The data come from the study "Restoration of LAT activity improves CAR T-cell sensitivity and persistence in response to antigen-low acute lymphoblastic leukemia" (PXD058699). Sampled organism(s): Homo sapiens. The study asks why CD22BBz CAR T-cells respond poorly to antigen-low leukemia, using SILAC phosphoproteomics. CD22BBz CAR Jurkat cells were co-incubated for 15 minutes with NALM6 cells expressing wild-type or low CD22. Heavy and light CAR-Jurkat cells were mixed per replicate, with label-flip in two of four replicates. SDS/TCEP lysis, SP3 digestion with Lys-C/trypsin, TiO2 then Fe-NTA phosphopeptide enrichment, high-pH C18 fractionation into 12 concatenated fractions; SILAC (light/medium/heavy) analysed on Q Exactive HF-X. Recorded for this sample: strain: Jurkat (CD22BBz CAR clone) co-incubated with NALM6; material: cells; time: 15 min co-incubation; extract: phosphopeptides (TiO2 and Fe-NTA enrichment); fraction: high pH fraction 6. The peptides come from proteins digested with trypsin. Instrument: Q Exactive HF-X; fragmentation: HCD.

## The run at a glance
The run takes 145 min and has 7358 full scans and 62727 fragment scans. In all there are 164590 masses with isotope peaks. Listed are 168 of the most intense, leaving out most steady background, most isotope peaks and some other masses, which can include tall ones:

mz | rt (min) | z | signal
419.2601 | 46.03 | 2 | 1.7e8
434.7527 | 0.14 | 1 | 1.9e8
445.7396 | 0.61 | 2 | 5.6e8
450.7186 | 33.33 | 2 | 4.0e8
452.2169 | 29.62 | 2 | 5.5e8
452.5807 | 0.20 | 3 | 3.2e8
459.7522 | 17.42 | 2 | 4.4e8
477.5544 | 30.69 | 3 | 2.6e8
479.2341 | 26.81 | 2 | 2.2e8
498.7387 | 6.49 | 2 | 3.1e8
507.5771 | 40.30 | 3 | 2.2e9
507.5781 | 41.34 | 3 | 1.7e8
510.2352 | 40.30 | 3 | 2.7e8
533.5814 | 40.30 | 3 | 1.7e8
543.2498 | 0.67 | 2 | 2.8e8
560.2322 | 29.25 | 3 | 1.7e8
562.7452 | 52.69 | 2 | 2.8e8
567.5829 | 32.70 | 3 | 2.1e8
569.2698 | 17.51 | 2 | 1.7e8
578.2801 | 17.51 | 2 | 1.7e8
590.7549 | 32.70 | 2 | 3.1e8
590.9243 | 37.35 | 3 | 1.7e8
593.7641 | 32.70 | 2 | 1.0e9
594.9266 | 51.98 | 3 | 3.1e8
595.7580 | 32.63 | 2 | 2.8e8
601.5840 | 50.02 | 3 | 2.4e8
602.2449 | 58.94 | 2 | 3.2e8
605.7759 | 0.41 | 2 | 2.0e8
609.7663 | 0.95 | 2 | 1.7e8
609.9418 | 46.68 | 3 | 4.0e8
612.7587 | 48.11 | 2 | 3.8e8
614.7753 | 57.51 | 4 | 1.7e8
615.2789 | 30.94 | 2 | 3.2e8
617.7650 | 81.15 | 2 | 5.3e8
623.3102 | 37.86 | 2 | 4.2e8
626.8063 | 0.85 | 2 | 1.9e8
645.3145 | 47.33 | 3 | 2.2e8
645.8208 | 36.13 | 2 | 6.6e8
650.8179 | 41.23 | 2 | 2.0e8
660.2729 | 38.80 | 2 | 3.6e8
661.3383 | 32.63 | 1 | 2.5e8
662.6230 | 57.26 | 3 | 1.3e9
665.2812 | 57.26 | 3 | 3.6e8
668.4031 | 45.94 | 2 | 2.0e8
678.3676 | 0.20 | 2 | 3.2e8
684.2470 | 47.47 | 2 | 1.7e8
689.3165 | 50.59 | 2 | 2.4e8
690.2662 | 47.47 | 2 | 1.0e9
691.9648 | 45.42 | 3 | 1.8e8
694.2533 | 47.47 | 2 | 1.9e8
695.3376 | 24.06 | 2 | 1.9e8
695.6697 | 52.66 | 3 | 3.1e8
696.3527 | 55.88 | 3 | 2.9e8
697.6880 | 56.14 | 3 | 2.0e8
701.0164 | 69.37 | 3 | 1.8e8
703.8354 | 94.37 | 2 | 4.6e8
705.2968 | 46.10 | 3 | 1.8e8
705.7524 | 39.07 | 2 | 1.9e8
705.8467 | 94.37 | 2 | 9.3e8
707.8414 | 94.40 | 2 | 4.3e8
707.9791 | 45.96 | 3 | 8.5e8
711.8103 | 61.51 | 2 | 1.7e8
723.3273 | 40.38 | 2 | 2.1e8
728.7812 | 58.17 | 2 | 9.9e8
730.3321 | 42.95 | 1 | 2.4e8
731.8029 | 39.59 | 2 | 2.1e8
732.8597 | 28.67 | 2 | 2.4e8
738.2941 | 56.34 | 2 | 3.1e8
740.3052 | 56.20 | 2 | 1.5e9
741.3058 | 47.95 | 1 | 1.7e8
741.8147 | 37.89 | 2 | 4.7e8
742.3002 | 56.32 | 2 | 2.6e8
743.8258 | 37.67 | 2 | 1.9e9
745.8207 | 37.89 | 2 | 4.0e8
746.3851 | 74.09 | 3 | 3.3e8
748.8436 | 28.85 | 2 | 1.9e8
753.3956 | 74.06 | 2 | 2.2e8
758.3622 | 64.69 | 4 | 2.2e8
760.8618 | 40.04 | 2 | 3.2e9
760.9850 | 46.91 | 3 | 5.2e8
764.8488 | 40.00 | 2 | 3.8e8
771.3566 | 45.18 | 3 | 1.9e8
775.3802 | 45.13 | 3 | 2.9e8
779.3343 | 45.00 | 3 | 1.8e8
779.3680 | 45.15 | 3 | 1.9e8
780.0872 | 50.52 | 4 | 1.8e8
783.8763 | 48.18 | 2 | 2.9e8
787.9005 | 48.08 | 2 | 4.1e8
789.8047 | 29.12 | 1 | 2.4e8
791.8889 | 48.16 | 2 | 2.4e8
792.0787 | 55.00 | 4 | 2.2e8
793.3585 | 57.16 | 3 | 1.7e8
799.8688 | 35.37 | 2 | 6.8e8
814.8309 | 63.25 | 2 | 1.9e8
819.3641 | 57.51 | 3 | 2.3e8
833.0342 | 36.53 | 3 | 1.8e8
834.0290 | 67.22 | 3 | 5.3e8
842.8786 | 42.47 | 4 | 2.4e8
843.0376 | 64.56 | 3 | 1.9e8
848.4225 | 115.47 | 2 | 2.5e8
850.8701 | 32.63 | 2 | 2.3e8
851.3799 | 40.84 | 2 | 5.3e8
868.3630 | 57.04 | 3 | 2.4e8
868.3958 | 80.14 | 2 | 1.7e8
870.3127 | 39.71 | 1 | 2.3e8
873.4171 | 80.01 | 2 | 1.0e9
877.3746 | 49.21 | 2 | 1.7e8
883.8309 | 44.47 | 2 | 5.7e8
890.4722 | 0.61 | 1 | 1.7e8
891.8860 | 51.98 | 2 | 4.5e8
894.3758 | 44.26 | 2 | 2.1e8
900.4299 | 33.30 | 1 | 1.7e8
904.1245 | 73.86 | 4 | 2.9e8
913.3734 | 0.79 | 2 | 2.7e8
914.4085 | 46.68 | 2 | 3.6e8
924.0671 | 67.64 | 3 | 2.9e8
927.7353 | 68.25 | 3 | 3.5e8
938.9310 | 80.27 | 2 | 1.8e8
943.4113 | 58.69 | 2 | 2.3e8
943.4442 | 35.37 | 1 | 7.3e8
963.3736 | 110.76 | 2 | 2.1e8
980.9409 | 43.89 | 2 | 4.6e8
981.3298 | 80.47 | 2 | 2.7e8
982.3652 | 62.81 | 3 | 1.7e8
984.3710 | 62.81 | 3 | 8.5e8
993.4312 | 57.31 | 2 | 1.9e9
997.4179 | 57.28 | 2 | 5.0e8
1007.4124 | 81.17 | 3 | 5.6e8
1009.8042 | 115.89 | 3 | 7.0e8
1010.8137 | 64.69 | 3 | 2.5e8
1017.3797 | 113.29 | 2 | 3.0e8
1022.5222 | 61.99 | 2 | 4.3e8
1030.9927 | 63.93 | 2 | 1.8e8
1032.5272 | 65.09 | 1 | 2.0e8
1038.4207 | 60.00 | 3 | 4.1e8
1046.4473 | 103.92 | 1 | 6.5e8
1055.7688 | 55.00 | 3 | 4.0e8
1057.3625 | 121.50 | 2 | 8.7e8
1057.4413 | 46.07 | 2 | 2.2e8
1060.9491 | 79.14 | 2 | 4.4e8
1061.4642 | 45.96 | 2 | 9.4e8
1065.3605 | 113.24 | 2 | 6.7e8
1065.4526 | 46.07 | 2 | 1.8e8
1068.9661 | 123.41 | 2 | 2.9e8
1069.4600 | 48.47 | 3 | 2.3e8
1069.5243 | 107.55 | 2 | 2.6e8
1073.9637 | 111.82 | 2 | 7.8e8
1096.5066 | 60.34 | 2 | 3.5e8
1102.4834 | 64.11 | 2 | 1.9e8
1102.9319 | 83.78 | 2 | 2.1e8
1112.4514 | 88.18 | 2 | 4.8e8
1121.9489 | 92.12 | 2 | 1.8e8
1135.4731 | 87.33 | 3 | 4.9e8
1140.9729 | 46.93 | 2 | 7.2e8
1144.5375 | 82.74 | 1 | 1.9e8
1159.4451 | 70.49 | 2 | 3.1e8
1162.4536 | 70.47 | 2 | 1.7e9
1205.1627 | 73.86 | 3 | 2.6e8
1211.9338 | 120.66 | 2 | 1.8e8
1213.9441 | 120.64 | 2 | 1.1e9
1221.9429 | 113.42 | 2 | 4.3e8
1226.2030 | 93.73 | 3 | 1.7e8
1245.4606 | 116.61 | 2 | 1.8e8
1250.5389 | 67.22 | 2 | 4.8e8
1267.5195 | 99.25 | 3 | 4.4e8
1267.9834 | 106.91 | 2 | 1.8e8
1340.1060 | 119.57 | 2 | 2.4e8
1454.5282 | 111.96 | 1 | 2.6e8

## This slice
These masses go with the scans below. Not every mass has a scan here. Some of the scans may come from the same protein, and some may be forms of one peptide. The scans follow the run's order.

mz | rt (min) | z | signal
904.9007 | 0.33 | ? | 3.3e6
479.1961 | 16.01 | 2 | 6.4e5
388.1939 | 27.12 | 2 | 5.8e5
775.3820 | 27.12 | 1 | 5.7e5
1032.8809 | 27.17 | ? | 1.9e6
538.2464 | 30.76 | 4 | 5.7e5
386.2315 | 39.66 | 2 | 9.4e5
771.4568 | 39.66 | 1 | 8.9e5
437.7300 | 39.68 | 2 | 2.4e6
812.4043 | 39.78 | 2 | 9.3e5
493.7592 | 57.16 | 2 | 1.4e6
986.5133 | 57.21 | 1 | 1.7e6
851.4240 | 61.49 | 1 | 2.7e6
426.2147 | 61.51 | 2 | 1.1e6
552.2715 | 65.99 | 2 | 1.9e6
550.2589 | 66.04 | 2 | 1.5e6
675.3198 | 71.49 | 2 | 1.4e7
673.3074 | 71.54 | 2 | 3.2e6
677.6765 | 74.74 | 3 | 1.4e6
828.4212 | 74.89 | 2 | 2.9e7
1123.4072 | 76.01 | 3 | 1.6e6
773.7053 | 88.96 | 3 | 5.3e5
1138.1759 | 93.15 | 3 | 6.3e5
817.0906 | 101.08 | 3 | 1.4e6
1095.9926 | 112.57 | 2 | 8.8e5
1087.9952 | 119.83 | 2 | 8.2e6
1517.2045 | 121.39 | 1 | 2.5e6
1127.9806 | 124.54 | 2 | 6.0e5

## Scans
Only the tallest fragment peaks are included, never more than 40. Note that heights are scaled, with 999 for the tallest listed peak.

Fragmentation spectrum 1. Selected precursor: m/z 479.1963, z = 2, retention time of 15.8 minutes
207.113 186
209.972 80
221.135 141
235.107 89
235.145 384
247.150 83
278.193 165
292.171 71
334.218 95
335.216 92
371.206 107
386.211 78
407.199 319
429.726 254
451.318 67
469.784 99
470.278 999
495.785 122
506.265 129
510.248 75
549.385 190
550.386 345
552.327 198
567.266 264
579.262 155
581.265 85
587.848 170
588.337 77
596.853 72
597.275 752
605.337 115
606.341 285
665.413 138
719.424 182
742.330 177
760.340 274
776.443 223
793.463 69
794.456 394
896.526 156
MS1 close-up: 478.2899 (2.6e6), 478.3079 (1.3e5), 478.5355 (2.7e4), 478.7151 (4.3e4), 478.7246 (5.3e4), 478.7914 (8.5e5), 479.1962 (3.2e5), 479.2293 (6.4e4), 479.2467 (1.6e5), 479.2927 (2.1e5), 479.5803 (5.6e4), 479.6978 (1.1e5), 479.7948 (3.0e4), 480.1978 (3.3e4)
Best hit: VYSS[+79.9663]MER[+6.0201], 80% / VYS[+79.9663]SMER[+6.0201], 20%
The doubt is over which residue is modified.
Marked peaks, assuming the first:
235.145 → a2
292.171 → y2-H2O
510.248 → y4-H3PO4
597.275 → y5-H3PO4
760.340 → y6-H3PO4

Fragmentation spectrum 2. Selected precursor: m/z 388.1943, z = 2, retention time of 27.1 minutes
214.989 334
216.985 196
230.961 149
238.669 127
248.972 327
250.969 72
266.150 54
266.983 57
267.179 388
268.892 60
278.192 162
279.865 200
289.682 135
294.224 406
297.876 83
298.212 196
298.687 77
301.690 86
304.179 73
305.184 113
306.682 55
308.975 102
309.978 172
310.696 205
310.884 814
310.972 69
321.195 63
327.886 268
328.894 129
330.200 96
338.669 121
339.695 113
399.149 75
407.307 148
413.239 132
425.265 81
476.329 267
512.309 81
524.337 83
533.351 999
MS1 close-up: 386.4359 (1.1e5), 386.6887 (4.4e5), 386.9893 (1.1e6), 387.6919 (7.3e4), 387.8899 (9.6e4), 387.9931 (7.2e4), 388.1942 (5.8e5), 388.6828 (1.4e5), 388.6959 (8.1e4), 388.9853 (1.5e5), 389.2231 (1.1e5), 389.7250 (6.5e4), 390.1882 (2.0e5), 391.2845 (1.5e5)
Best hit: GSGS[+79.9663]LLR[+6.0201], 99%
Marked peaks:
238.669 → y4-H3PO4^2
267.179 → y5-H3PO4^2
294.224 → y2
310.696 → y6-H3PO4^2
407.307 → y3
476.329 → y4-H3PO4
533.351 → y5-H3PO4

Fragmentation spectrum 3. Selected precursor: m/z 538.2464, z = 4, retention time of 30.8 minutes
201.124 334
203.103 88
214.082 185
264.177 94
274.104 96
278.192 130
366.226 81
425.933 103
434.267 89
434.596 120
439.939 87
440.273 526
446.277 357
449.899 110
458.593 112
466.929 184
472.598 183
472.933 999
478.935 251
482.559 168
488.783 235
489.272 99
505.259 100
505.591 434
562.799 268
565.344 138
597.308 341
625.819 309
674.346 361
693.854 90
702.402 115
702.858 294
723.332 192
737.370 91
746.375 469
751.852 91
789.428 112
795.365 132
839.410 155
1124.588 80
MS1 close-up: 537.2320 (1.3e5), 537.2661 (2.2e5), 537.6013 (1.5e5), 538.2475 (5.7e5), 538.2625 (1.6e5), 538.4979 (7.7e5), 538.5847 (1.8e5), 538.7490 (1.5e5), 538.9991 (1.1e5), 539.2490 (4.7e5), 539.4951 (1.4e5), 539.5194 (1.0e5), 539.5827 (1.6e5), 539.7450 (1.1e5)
Best hit: SLSSGESGPGS[+79.9663]PTHSHSLSPR[+6.0201], 99%
Marked peaks:
201.124 → b2
274.104 → int(SGE)
278.192 → y2
482.559 → y13^3
505.259 → y9-H2O^2
562.799 → y10^2
565.344 → y5
597.308 → y11-H3PO4^2
625.819 → y12-H3PO4^2
674.346 → y13-H3PO4^2
702.402 → y6
702.858 → y14-H3PO4^2
723.332 → y13^2
746.375 → y15-H3PO4^2
751.852 → y14^2
789.428 → y7
795.365 → y15^2
839.410 → y17-H3PO4^2
1124.588 → y10

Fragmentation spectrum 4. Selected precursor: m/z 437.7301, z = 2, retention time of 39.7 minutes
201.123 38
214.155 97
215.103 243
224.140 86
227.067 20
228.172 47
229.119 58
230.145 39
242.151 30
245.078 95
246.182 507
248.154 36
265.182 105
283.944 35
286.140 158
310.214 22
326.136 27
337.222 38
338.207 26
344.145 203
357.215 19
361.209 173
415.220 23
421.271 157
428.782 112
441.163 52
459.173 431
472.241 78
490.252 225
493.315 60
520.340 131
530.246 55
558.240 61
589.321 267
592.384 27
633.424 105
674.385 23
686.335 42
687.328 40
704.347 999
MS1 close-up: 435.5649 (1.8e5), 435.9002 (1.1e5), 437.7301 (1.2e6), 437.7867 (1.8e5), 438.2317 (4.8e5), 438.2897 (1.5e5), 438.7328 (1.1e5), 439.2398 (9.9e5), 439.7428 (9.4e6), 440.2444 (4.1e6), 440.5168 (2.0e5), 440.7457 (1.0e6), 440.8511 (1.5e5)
Best hit: GLDVEDVK, 95%
Marked peaks:
201.123 → int(LD-CO)
215.103 → int(DV)
227.067 → int(ED-H2O)
228.172 → y2-H2O
229.119 → int(LD)
245.078 → int(ED)
246.182 → y2
286.140 → b3
326.136 → int(DVE-H2O)
344.145 → int(DVE)
361.209 → y3
459.173 → int(DVED)
472.241 → y4-H2O
490.252 → y4
589.321 → y5
686.335 → y6-H2O
704.347 → y6

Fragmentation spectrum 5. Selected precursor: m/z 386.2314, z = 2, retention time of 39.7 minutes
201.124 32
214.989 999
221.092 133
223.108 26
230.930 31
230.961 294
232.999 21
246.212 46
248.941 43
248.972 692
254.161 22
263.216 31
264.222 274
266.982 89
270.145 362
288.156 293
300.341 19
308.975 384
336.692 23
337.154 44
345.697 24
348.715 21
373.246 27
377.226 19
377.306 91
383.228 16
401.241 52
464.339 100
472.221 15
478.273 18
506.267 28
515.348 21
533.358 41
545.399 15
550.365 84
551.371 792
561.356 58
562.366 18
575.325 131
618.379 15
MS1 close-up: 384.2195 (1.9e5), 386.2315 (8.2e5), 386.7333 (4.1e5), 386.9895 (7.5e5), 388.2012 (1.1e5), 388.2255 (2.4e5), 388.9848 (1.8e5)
Best hit: GYSSLLK[+4.0251], 99%
Marked peaks:
221.092 → b2
246.212 → y2-H2O
264.222 → y2
270.145 → int(SSL-H2O)
288.156 → int(SSL)
348.715 → y6-H2O^2
377.226 → precursor-H2O^2
377.306 → y3
401.241 → int(SSLL)
464.339 → y4
533.358 → y5-H2O
551.371 → y5

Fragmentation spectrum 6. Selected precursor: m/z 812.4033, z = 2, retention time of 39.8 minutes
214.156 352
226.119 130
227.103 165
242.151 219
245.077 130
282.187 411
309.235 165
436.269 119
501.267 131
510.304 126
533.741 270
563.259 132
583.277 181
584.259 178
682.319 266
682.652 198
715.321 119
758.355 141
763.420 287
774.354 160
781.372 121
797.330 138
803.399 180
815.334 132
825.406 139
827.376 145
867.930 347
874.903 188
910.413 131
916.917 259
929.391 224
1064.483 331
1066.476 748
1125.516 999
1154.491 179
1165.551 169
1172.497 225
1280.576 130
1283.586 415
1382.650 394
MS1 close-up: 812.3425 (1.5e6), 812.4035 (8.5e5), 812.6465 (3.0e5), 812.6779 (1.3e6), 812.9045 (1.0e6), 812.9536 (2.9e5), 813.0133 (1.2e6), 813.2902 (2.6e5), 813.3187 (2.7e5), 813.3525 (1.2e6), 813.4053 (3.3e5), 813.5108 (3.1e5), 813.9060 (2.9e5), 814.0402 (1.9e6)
Best hit: QIVGTPVNSEDSDTR[+6.0201], 85%
Marked peaks:
214.156 → a2
242.151 → b2
282.187 → y2
563.259 → y10^2
797.330 → y7-H2O
803.399 → precursor-H2O^2
929.391 → y8
1125.516 → y10
1283.586 → y12
1382.650 → y13

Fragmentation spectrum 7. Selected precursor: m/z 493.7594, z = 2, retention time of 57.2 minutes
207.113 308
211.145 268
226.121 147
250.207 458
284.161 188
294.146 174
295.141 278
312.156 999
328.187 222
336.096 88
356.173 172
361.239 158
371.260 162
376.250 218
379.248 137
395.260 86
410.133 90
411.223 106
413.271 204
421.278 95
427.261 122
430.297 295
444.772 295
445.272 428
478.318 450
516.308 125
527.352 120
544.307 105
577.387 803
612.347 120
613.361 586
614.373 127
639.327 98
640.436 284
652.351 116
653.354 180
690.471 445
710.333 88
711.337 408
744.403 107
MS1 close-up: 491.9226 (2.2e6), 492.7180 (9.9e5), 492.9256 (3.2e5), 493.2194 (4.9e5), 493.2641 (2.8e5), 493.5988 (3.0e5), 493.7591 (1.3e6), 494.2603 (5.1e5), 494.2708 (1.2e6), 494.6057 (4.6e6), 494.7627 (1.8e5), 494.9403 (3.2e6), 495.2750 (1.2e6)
Best hit: S[+79.9663]ELVVEVK[+4.0251], 99%
Marked peaks:
250.207 → y2
312.156 → b3-H3PO4
328.187 → int(VVE)
361.239 → y3-H2O
379.248 → y3
410.133 → b3
411.223 → b4-H3PO4
444.772 → precursor-H3PO4^2
478.318 → y4
577.387 → y5
690.471 → y6

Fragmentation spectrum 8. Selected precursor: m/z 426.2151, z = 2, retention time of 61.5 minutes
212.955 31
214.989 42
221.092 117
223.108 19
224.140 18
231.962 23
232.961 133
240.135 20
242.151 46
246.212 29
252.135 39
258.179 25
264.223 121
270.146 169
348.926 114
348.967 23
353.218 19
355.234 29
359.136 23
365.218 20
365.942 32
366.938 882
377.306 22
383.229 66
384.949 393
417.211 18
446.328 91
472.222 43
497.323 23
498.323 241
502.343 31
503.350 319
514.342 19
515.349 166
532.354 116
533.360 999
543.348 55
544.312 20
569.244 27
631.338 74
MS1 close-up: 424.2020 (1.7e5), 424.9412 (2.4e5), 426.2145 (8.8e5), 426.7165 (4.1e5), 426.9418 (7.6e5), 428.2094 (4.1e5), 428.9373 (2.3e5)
Relative to scan 5, the neutral mass is about 79.97 Da heavier. Recurring here: scan 5's b2, y2 and y3. Shifted by that mass: that scan's y5 to 631.338.
Best hit: GYSS[+79.9663]LLK[+4.0251], 85% / GYS[+79.9663]SLLK[+4.0251], 10%
The doubt is over which residue is modified.
Marked peaks, assuming the first:
221.092 → b2
246.212 → y2-H2O
264.223 → y2
377.306 → y3
417.211 → precursor-H2O^2
446.328 → y4-H3PO4
533.360 → y5-H3PO4
631.338 → y5

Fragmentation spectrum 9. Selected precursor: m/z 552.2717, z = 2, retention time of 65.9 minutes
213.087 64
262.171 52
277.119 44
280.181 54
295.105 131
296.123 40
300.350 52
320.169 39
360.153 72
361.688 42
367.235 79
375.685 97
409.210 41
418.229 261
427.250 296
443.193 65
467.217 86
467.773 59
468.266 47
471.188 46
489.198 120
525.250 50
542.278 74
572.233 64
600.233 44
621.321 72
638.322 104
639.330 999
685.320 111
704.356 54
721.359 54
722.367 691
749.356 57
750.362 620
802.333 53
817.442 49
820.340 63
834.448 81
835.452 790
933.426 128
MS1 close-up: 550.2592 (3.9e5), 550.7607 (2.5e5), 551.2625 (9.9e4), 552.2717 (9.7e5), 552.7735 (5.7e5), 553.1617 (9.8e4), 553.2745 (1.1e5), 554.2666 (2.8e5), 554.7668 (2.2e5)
Best hit: AVIT[+79.9663]PDFEK[+4.0251], 99%
Marked peaks:
213.087 → int(PD)
262.171 → y2-H2O
277.119 → int(FE)
280.181 → y2
295.105 → int(IT[+79.9663])
320.169 → y5^2
360.153 → int(PDF)
361.688 → y6-H3PO4^2
367.235 → b4-H3PO4
418.229 → y7-H3PO4^2
427.250 → y3
467.217 → y7^2
489.198 → int(PDFE)
525.250 → y4-NH3
542.278 → y4
621.321 → y5-H2O
639.330 → y5
722.367 → y6-H3PO4
802.333 → y6-H2O
820.340 → y6
835.452 → y7-H3PO4
933.426 → y7

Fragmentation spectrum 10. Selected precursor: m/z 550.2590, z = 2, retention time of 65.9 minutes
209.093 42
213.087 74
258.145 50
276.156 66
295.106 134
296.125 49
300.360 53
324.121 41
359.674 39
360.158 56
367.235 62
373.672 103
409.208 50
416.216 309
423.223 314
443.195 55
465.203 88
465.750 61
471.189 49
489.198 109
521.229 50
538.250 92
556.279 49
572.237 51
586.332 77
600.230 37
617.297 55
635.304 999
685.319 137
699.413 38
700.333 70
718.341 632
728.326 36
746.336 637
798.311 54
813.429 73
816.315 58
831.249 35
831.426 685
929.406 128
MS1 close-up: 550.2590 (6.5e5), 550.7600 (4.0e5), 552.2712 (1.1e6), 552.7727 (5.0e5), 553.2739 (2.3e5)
Relative to scan 9, this peptide measures about 4.03 Da lighter. Moved by the same mass: that scan's y2 to 276.156, y3 to 423.223, y4 to 538.250, y5 to 635.304, y6 to 816.315.
Best hit: AVIT[+79.9663]PDFEK, 99%
Marked peaks:
213.087 → int(PD)
258.145 → y2-H2O
276.156 → y2
295.106 → int(IT[+79.9663])
359.674 → y6-H3PO4^2
367.235 → b4-H3PO4
416.216 → y7-H3PO4^2
423.223 → y3
465.750 → y8-H3PO4^2
489.198 → int(PDFE)
521.229 → y4-NH3
538.250 → y4
617.297 → y5-H2O
635.304 → y5
718.341 → y6-H3PO4
798.311 → y6-H2O
816.315 → y6
831.426 → y7-H3PO4
929.406 → y7

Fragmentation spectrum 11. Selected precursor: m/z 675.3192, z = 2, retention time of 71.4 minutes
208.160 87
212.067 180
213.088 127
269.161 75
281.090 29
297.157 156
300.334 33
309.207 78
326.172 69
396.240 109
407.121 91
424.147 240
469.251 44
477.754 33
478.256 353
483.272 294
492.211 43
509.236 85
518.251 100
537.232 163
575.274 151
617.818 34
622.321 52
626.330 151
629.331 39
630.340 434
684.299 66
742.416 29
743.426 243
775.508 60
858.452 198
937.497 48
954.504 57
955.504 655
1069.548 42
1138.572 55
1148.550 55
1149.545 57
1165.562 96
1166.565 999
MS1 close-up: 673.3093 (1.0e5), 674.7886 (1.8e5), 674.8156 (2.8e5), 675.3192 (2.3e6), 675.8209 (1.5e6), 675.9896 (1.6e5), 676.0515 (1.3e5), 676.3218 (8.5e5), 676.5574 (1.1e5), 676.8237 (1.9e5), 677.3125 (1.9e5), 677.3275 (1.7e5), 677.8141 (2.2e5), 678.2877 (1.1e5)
Best hit: LS[+79.9663]NPDIFSSTGK[+4.0251], 99%
Marked peaks:
208.160 → y2
213.088 → int(PD)
281.090 → b2
297.157 → b3-H3PO4
309.207 → y3
326.172 → int(PDI)
396.240 → y4
469.251 → y9-H2O^2
478.256 → y9^2
483.272 → y5
509.236 → b5-H3PO4
622.321 → b6-H3PO4
626.330 → precursor-H3PO4^2
630.340 → y6
743.426 → y7
858.452 → y8
937.497 → y9-H2O
955.504 → y9
1069.548 → y10
1138.572 → y11-H3PO4

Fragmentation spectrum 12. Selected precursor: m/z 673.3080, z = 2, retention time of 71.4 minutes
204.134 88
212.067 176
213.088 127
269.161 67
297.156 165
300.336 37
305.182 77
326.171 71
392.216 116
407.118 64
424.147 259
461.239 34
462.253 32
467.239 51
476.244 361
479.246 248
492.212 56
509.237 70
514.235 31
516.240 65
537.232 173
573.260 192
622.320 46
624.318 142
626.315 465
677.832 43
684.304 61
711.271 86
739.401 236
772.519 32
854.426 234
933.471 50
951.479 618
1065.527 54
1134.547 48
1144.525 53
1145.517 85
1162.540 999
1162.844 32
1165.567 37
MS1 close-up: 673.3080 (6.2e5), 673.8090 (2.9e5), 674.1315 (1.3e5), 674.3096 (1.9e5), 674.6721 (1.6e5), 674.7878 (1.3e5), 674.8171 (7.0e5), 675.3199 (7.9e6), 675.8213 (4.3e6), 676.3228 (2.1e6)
Against scan 11, this peptide measures about 4.02 Da lighter. Shifted by that mass: scan 11's y2 to 204.134, y3 to 305.182, y4 to 392.216, y5 to 479.246, y6 to 626.315.
Best hit: LS[+79.9663]NPDIFSSTGK, 99%
Marked peaks:
204.134 → y2
213.088 → int(PD)
297.156 → b3-H3PO4
305.182 → y3
326.171 → int(PDI)
392.216 → y4
461.239 → y5-H2O
467.239 → y9-H2O^2
476.244 → y9^2
479.246 → y5
509.237 → b5-H3PO4
622.320 → b6-H3PO4
624.318 → precursor-H3PO4^2
626.315 → y6
739.401 → y7
854.426 → y8
933.471 → y9-H2O
951.479 → y9
1065.527 → y10
1134.547 → y11-H3PO4

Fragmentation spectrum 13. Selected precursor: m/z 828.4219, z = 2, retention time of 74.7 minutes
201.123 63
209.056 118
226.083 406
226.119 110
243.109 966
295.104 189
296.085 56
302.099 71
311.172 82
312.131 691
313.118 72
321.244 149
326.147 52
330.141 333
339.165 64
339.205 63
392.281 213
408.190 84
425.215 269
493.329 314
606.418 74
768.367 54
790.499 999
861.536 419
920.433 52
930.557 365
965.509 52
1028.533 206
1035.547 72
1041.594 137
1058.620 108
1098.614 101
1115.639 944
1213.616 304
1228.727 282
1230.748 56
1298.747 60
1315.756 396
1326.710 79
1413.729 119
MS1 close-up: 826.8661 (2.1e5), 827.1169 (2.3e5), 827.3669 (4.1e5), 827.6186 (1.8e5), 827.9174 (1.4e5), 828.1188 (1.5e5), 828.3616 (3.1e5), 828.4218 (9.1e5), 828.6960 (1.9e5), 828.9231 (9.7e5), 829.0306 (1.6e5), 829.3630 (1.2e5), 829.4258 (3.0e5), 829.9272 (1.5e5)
Best hit: NQSLGQS[+79.9663]APSLTAGLK[+4.0251], 99%
Marked peaks:
201.123 → int(SL)
226.083 → b2-NH3
243.109 → b2
312.131 → b3-H2O
313.118 → b3-NH3
321.244 → y3
330.141 → b3
392.281 → y4
425.215 → b4-H2O
493.329 → y5
606.418 → y6
768.367 → b8-H3PO4
790.499 → y8
861.536 → y9
930.557 → y10-H3PO4
1028.533 → y10
1058.620 → y11-H3PO4
1115.639 → y12-H3PO4
1213.616 → y12
1228.727 → y13-H3PO4
1315.756 → y14-H3PO4
1326.710 → y13
1413.729 → y14

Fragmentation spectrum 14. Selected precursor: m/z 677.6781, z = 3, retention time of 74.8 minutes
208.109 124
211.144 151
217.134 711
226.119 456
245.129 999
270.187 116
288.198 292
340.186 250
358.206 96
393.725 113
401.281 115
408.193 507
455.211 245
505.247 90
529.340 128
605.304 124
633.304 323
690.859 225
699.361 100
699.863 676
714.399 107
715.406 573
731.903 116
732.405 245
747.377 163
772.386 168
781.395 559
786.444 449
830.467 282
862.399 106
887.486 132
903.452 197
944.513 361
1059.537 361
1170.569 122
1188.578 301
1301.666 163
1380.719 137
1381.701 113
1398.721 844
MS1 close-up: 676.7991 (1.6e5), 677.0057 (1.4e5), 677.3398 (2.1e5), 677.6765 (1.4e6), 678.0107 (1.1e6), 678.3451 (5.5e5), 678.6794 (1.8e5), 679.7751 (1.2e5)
Best hit: LLQDYPIT[+79.9663]DVC[+57.0215]QILQK[+4.0251], 40%
Marked peaks:
690.859 → y11-H2O^2
699.863 → y11^2
732.405 → y12-H3PO4^2
772.386 → y12-H2O^2
781.395 → y12^2
1170.569 → y9-H2O
1188.578 → y9
1301.666 → y10
1380.719 → y11-H2O
1381.701 → y11-NH3
1398.721 → y11

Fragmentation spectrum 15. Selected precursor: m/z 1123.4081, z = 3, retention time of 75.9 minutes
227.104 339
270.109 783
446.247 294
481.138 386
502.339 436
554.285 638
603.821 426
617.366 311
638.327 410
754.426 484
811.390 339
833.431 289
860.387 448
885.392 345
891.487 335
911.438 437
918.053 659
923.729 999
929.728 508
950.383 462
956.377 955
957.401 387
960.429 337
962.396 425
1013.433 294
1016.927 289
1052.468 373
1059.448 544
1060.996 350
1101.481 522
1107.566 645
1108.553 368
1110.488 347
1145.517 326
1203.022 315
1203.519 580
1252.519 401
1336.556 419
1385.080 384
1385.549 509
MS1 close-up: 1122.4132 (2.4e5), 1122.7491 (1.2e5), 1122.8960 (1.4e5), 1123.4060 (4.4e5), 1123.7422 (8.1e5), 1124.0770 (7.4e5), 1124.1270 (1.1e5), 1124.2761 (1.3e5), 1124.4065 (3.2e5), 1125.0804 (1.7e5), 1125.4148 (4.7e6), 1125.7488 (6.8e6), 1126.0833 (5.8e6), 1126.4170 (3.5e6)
Best hit: GT[+79.9663]EPSTDGETS[+79.9663]EAES[+79.9663]NYS[+79.9663]VSEHHDTILR, 20% / GTEPSTDGET[+79.9663]S[+79.9663]EAES[+79.9663]NYS[+79.9663]VSEHHDTILR, 15% / GT[+79.9663]EPS[+79.9663]TDGETSEAES[+79.9663]NYS[+79.9663]VSEHHDTILR, 10% / GT[+79.9663]EPSTDGET[+79.9663]SEAES[+79.9663]NYS[+79.9663]VSEHHDTILR, 10%
The doubt is over which residue is modified.
Marked peaks, assuming the first:
270.109 → b3-H3PO4
446.247 → y7^2
502.339 → y4
554.285 → y9^2
603.821 → y10^2
617.366 → y5
638.327 → y11-H3PO4^2
754.426 → y6
860.387 → y14-H3PO4^2
891.487 → y7
960.429 → y16-H3PO4^2
1107.566 → y9

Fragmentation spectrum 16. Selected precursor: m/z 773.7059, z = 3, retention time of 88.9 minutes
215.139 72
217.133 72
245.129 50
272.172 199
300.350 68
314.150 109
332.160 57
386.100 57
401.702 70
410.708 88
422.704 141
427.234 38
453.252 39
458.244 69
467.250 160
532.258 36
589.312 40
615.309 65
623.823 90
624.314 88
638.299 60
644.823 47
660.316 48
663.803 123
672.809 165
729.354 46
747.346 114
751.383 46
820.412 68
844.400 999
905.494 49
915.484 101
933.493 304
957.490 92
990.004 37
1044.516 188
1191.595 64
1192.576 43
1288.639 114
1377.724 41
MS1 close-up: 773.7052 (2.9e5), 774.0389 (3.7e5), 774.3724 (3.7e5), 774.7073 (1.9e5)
Best hit: ELTNRHS[+79.9663]LPFSLPSQMEPR, 90% / ELT[+79.9663]NRHSLPFSLPSQMEPR, 5%
The doubt is over which residue is modified.
Marked peaks, assuming the first:
215.139 → a2
217.133 → int(PF-CO)
245.129 → int(PF)
272.172 → y2
314.150 → int(PFS-H2O)
332.160 → int(PFS)
410.708 → b7-H3PO4^2
422.704 → y7^2
467.250 → b8-H3PO4^2
532.258 → y4
589.312 → b10-H3PO4^2
638.299 → b10^2
644.823 → y11^2
660.316 → y5
672.809 → b11-H2O^2
729.354 → b12-H2O^2
747.346 → y6
751.383 → b6
820.412 → b7-H3PO4
844.400 → y7
933.493 → b8-H3PO4
957.490 → y8
990.004 → y17-H3PO4^2
1044.516 → y9
1191.595 → y10
1288.639 → y11
1377.724 → b12-H3PO4

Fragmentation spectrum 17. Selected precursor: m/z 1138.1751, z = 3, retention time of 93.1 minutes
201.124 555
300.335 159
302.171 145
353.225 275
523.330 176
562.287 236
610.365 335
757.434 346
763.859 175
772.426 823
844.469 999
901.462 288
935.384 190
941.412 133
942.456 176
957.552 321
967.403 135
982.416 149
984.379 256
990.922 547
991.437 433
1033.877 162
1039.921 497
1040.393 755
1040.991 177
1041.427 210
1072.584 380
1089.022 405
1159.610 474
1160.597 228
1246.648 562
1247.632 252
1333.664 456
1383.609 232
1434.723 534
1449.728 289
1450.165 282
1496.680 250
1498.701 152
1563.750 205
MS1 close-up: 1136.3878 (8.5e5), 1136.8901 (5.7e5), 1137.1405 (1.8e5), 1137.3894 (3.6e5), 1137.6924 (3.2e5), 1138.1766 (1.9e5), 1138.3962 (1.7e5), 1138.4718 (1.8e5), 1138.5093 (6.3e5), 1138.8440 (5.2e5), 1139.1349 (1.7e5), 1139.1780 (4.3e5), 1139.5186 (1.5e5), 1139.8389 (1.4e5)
Best hit: SLTDPSQESHTEAIS[+79.9663]DAETSSSDISFSGIATR[+6.0201], 90%
Marked peaks:
201.124 → b2
302.171 → b3
353.225 → y3
523.330 → y5
610.365 → y6
757.434 → y7
844.469 → y8
957.552 → y9
991.437 → b19-H3PO4^2
1072.584 → y10
1159.610 → y11
1246.648 → y12
1333.664 → y13
1383.609 → b13
1434.723 → y14
1496.680 → b14
1563.750 → y15

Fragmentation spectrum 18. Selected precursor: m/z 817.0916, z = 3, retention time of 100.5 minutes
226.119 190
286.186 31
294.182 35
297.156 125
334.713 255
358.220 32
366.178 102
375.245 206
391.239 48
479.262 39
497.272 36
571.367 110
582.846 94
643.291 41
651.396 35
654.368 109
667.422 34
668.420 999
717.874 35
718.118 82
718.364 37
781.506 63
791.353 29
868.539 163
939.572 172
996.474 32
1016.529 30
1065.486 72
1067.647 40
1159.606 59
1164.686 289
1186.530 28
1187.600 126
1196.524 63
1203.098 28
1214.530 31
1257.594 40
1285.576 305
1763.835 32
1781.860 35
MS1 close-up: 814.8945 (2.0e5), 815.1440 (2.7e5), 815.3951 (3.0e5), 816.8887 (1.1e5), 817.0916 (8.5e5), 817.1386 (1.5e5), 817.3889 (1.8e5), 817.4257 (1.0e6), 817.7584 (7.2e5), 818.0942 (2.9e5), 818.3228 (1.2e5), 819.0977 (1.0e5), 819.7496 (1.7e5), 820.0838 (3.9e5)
Best hit: VER[+6.0201]PPS[+79.9663]PFSMAPQASLPPVPPR[+6.0201], 99%
Marked peaks:
226.119 → int(PQ)
286.186 → y5^2
294.182 → int(PPV)
297.156 → int(APQ)
334.713 → y6^2
358.220 → y3-NH3
375.245 → y3
391.239 → b3
497.272 → int(PQASL)
571.367 → y5
582.846 → y11^2
643.291 → b11^2
651.396 → y6-NH3
654.368 → b6-H3PO4
668.420 → y6
781.506 → y7
868.539 → y8
939.572 → y9
996.474 → b8
1065.486 → b9-H2O
1164.686 → y11
1187.600 → b11-H3PO4
1196.524 → b10-H2O
1214.530 → b10
1285.576 → b11
1763.835 → b16-H2O
1781.860 → b16

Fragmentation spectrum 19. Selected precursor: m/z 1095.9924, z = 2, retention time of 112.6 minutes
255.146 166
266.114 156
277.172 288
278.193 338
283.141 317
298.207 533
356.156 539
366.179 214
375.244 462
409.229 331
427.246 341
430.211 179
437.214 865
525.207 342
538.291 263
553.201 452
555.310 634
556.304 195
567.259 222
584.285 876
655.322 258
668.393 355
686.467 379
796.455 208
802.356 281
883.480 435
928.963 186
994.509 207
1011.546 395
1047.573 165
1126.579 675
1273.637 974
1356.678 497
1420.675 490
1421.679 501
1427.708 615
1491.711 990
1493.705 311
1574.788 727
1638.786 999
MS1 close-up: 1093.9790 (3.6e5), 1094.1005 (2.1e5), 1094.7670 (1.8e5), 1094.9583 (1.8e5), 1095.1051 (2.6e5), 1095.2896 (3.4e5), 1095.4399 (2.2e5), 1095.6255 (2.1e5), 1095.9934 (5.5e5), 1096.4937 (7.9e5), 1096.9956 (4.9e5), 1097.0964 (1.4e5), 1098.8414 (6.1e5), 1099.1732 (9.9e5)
Best hit: ATS[+79.9663]NVFAM[+15.9949]FDQSQIQEFK[+4.0251], 70% / AT[+79.9663]SNVFAM[+15.9949]FDQSQIQEFK[+4.0251], 30%
The doubt is over which residue is modified.
Marked peaks, assuming the first:
298.207 → y2
356.156 → b4-H3PO4
427.246 → y3
525.207 → a5
538.291 → y4-NH3
553.201 → b5
555.310 → y4
668.393 → y5
796.455 → y6
883.480 → y7
994.509 → y8-NH3
1011.546 → y8
1126.579 → y9
1273.637 → y10
1356.678 → y11-CH4SO
1420.675 → y11
1421.679 → y11 iso1
1427.708 → y12-CH4SO
1491.711 → y12
1574.788 → y13-CH4SO
1638.786 → y13

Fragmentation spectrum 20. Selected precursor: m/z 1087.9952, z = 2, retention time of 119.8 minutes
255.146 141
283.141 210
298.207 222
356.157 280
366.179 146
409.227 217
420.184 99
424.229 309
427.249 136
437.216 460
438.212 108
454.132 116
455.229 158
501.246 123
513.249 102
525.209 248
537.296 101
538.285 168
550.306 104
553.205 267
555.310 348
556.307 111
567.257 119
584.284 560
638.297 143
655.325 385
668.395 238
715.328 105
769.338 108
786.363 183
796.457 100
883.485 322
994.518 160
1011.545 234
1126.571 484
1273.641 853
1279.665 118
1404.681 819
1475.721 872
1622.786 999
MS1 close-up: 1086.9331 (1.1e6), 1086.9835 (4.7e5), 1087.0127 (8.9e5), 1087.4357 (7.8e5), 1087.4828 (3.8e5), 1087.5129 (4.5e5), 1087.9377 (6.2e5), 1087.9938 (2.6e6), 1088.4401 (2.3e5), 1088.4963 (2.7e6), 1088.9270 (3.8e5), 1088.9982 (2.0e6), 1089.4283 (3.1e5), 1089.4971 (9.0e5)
Best hit: ATS[+79.9663]NVFAMFDQSQIQEFK[+4.0251], 55% / AT[+79.9663]SNVFAMFDQSQIQEFK[+4.0251], 45%
The doubt is over which residue is modified.
Marked peaks, assuming the first:
298.207 → y2
356.157 → b4-H3PO4
427.249 → y3
454.132 → b4
455.229 → b5-H3PO4
525.209 → a5
537.296 → y4-H2O
538.285 → y4-NH3
553.205 → b5
555.310 → y4
668.395 → y5
796.457 → y6
883.485 → y7
994.518 → y8-NH3
1011.545 → y8
1126.571 → y9
1273.641 → y10
1404.681 → y11
1475.721 → y12
1622.786 → y13

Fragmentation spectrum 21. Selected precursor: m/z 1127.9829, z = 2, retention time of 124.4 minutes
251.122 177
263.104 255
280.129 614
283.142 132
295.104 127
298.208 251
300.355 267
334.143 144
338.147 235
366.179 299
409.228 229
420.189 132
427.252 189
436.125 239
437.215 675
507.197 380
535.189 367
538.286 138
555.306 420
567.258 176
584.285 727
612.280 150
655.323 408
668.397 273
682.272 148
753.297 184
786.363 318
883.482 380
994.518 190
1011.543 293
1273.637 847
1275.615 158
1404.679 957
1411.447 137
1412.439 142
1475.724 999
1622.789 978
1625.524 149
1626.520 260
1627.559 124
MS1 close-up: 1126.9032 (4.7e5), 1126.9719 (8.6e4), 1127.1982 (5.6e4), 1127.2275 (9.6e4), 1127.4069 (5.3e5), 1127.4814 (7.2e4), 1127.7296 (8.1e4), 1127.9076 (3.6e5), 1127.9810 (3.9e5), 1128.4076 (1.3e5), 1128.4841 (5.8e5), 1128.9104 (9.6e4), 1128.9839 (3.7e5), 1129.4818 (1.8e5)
Best hit: AT[+79.9663]S[+79.9663]NVFAMFDQSQIQEFK[+4.0251], 99%
Marked peaks:
263.104 → int(FD)
298.208 → y2
427.252 → y3
436.125 → b4-H3PO4
535.189 → b5-H3PO4
538.286 → y4-NH3
555.306 → y4
668.397 → y5
682.272 → b6-H3PO4
753.297 → b7-H3PO4
883.482 → y7
994.518 → y8-NH3
1011.543 → y8
1273.637 → y10
1404.679 → y11
1475.724 → y12
1622.789 → y13

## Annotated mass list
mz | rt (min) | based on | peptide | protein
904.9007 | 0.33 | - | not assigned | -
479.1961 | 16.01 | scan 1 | VYSS[+79.9663]MER[+6.0201] (site uncertain) | MAST2
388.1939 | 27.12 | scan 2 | GSGS[+79.9663]LLR[+6.0201] | CBL
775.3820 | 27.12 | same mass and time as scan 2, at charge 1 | GSGS[+79.9663]LLR[+6.0201] | CBL
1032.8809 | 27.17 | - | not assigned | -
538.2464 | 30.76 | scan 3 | SLSSGESGPGS[+79.9663]PTHSHSLSPR[+6.0201] | MAST2
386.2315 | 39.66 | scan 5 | GYSSLLK[+4.0251] | DDX5
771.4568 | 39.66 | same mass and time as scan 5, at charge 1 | GYSSLLK[+4.0251] | DDX5
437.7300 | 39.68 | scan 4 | GLDVEDVK | DDX5 (or a close relative)
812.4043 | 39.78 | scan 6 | QIVGTPVNSEDSDTR[+6.0201] | DNTTIP2
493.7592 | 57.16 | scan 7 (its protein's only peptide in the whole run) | S[+79.9663]ELVVEVK[+4.0251] | MCAM (rests on one peptide)
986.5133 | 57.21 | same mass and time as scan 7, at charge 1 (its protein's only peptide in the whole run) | S[+79.9663]ELVVEVK[+4.0251] | MCAM (rests on one peptide)
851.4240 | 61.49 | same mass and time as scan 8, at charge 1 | GYSS[+79.9663]LLK[+4.0251] (site uncertain) | DDX5
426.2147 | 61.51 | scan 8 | GYSS[+79.9663]LLK[+4.0251] (site uncertain) | DDX5
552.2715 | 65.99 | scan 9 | AVIT[+79.9663]PDFEK[+4.0251] | DNTTIP2
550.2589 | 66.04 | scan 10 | AVIT[+79.9663]PDFEK | DNTTIP2
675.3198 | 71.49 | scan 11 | LS[+79.9663]NPDIFSSTGK[+4.0251] | MAST2
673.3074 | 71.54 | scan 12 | LS[+79.9663]NPDIFSSTGK | MAST2
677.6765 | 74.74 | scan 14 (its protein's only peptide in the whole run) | LLQDYPIT[+79.9663]DVC[+57.0215]QILQK[+4.0251] (only a guess) | TBC1D13, if the peptide is right (rests on one peptide)
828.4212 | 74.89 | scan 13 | NQSLGQS[+79.9663]APSLTAGLK[+4.0251] | MAST2
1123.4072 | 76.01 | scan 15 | GT[+79.9663]EPSTDGETS[+79.9663]EAES[+79.9663]NYS[+79.9663]VSEHHDTILR (only a guess) | DNTTIP2, if the peptide is right
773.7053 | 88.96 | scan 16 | ELTNRHS[+79.9663]LPFSLPSQMEPR (site uncertain) | CBL
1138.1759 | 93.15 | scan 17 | SLTDPSQESHTEAIS[+79.9663]DAETSSSDISFSGIATR[+6.0201] | DNTTIP2
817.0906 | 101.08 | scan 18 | VER[+6.0201]PPS[+79.9663]PFSMAPQASLPPVPPR[+6.0201] | CBL
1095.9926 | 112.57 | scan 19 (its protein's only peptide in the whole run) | ATS[+79.9663]NVFAM[+15.9949]FDQSQIQEFK[+4.0251] (site uncertain) | MYL12A (or a close relative) (rests on one peptide)
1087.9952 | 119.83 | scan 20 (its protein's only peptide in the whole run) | ATS[+79.9663]NVFAMFDQSQIQEFK[+4.0251] (site uncertain) | MYL12A (or a close relative) (rests on one peptide)
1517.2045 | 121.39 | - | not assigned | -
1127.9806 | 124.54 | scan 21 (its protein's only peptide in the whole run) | AT[+79.9663]S[+79.9663]NVFAMFDQSQIQEFK[+4.0251] | MYL12A (or a close relative) (rests on one peptide)

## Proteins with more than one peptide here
- Scans 1, 3, 11, 12 and 13: 4 peptides of Microtubule-associated serine/threonine-protein kinase 2 (MAST2, Q6P0Q8). These scans cover residues 73-84, 142-157, 852-858 and 1254-1274 of its 1798 residues.
- Scans 2, 16 and 18: 3 peptides of E3 ubiquitin-protein ligase CBL (CBL, P22681). These scans cover residues 438-444, 478-499 and 613-631 of its 906 residues.
- Scans 4, 5 and 8: 2 peptides of Probable ATP-dependent RNA helicase DDX5 (DDX5, P17844). These scans cover residues 404-411 and 517-523 of its 614 residues. 1 of the peptides could also come from a close relative.
- Scans 6, 9, 10 and 17: 3 peptides of Deoxynucleotidyltransferase terminal-interacting protein 2 (DNTTIP2, Q5QJE6). These scans cover residues 170-201, 228-242 and 607-615 of its 756 residues. Scan 15 may belong here too.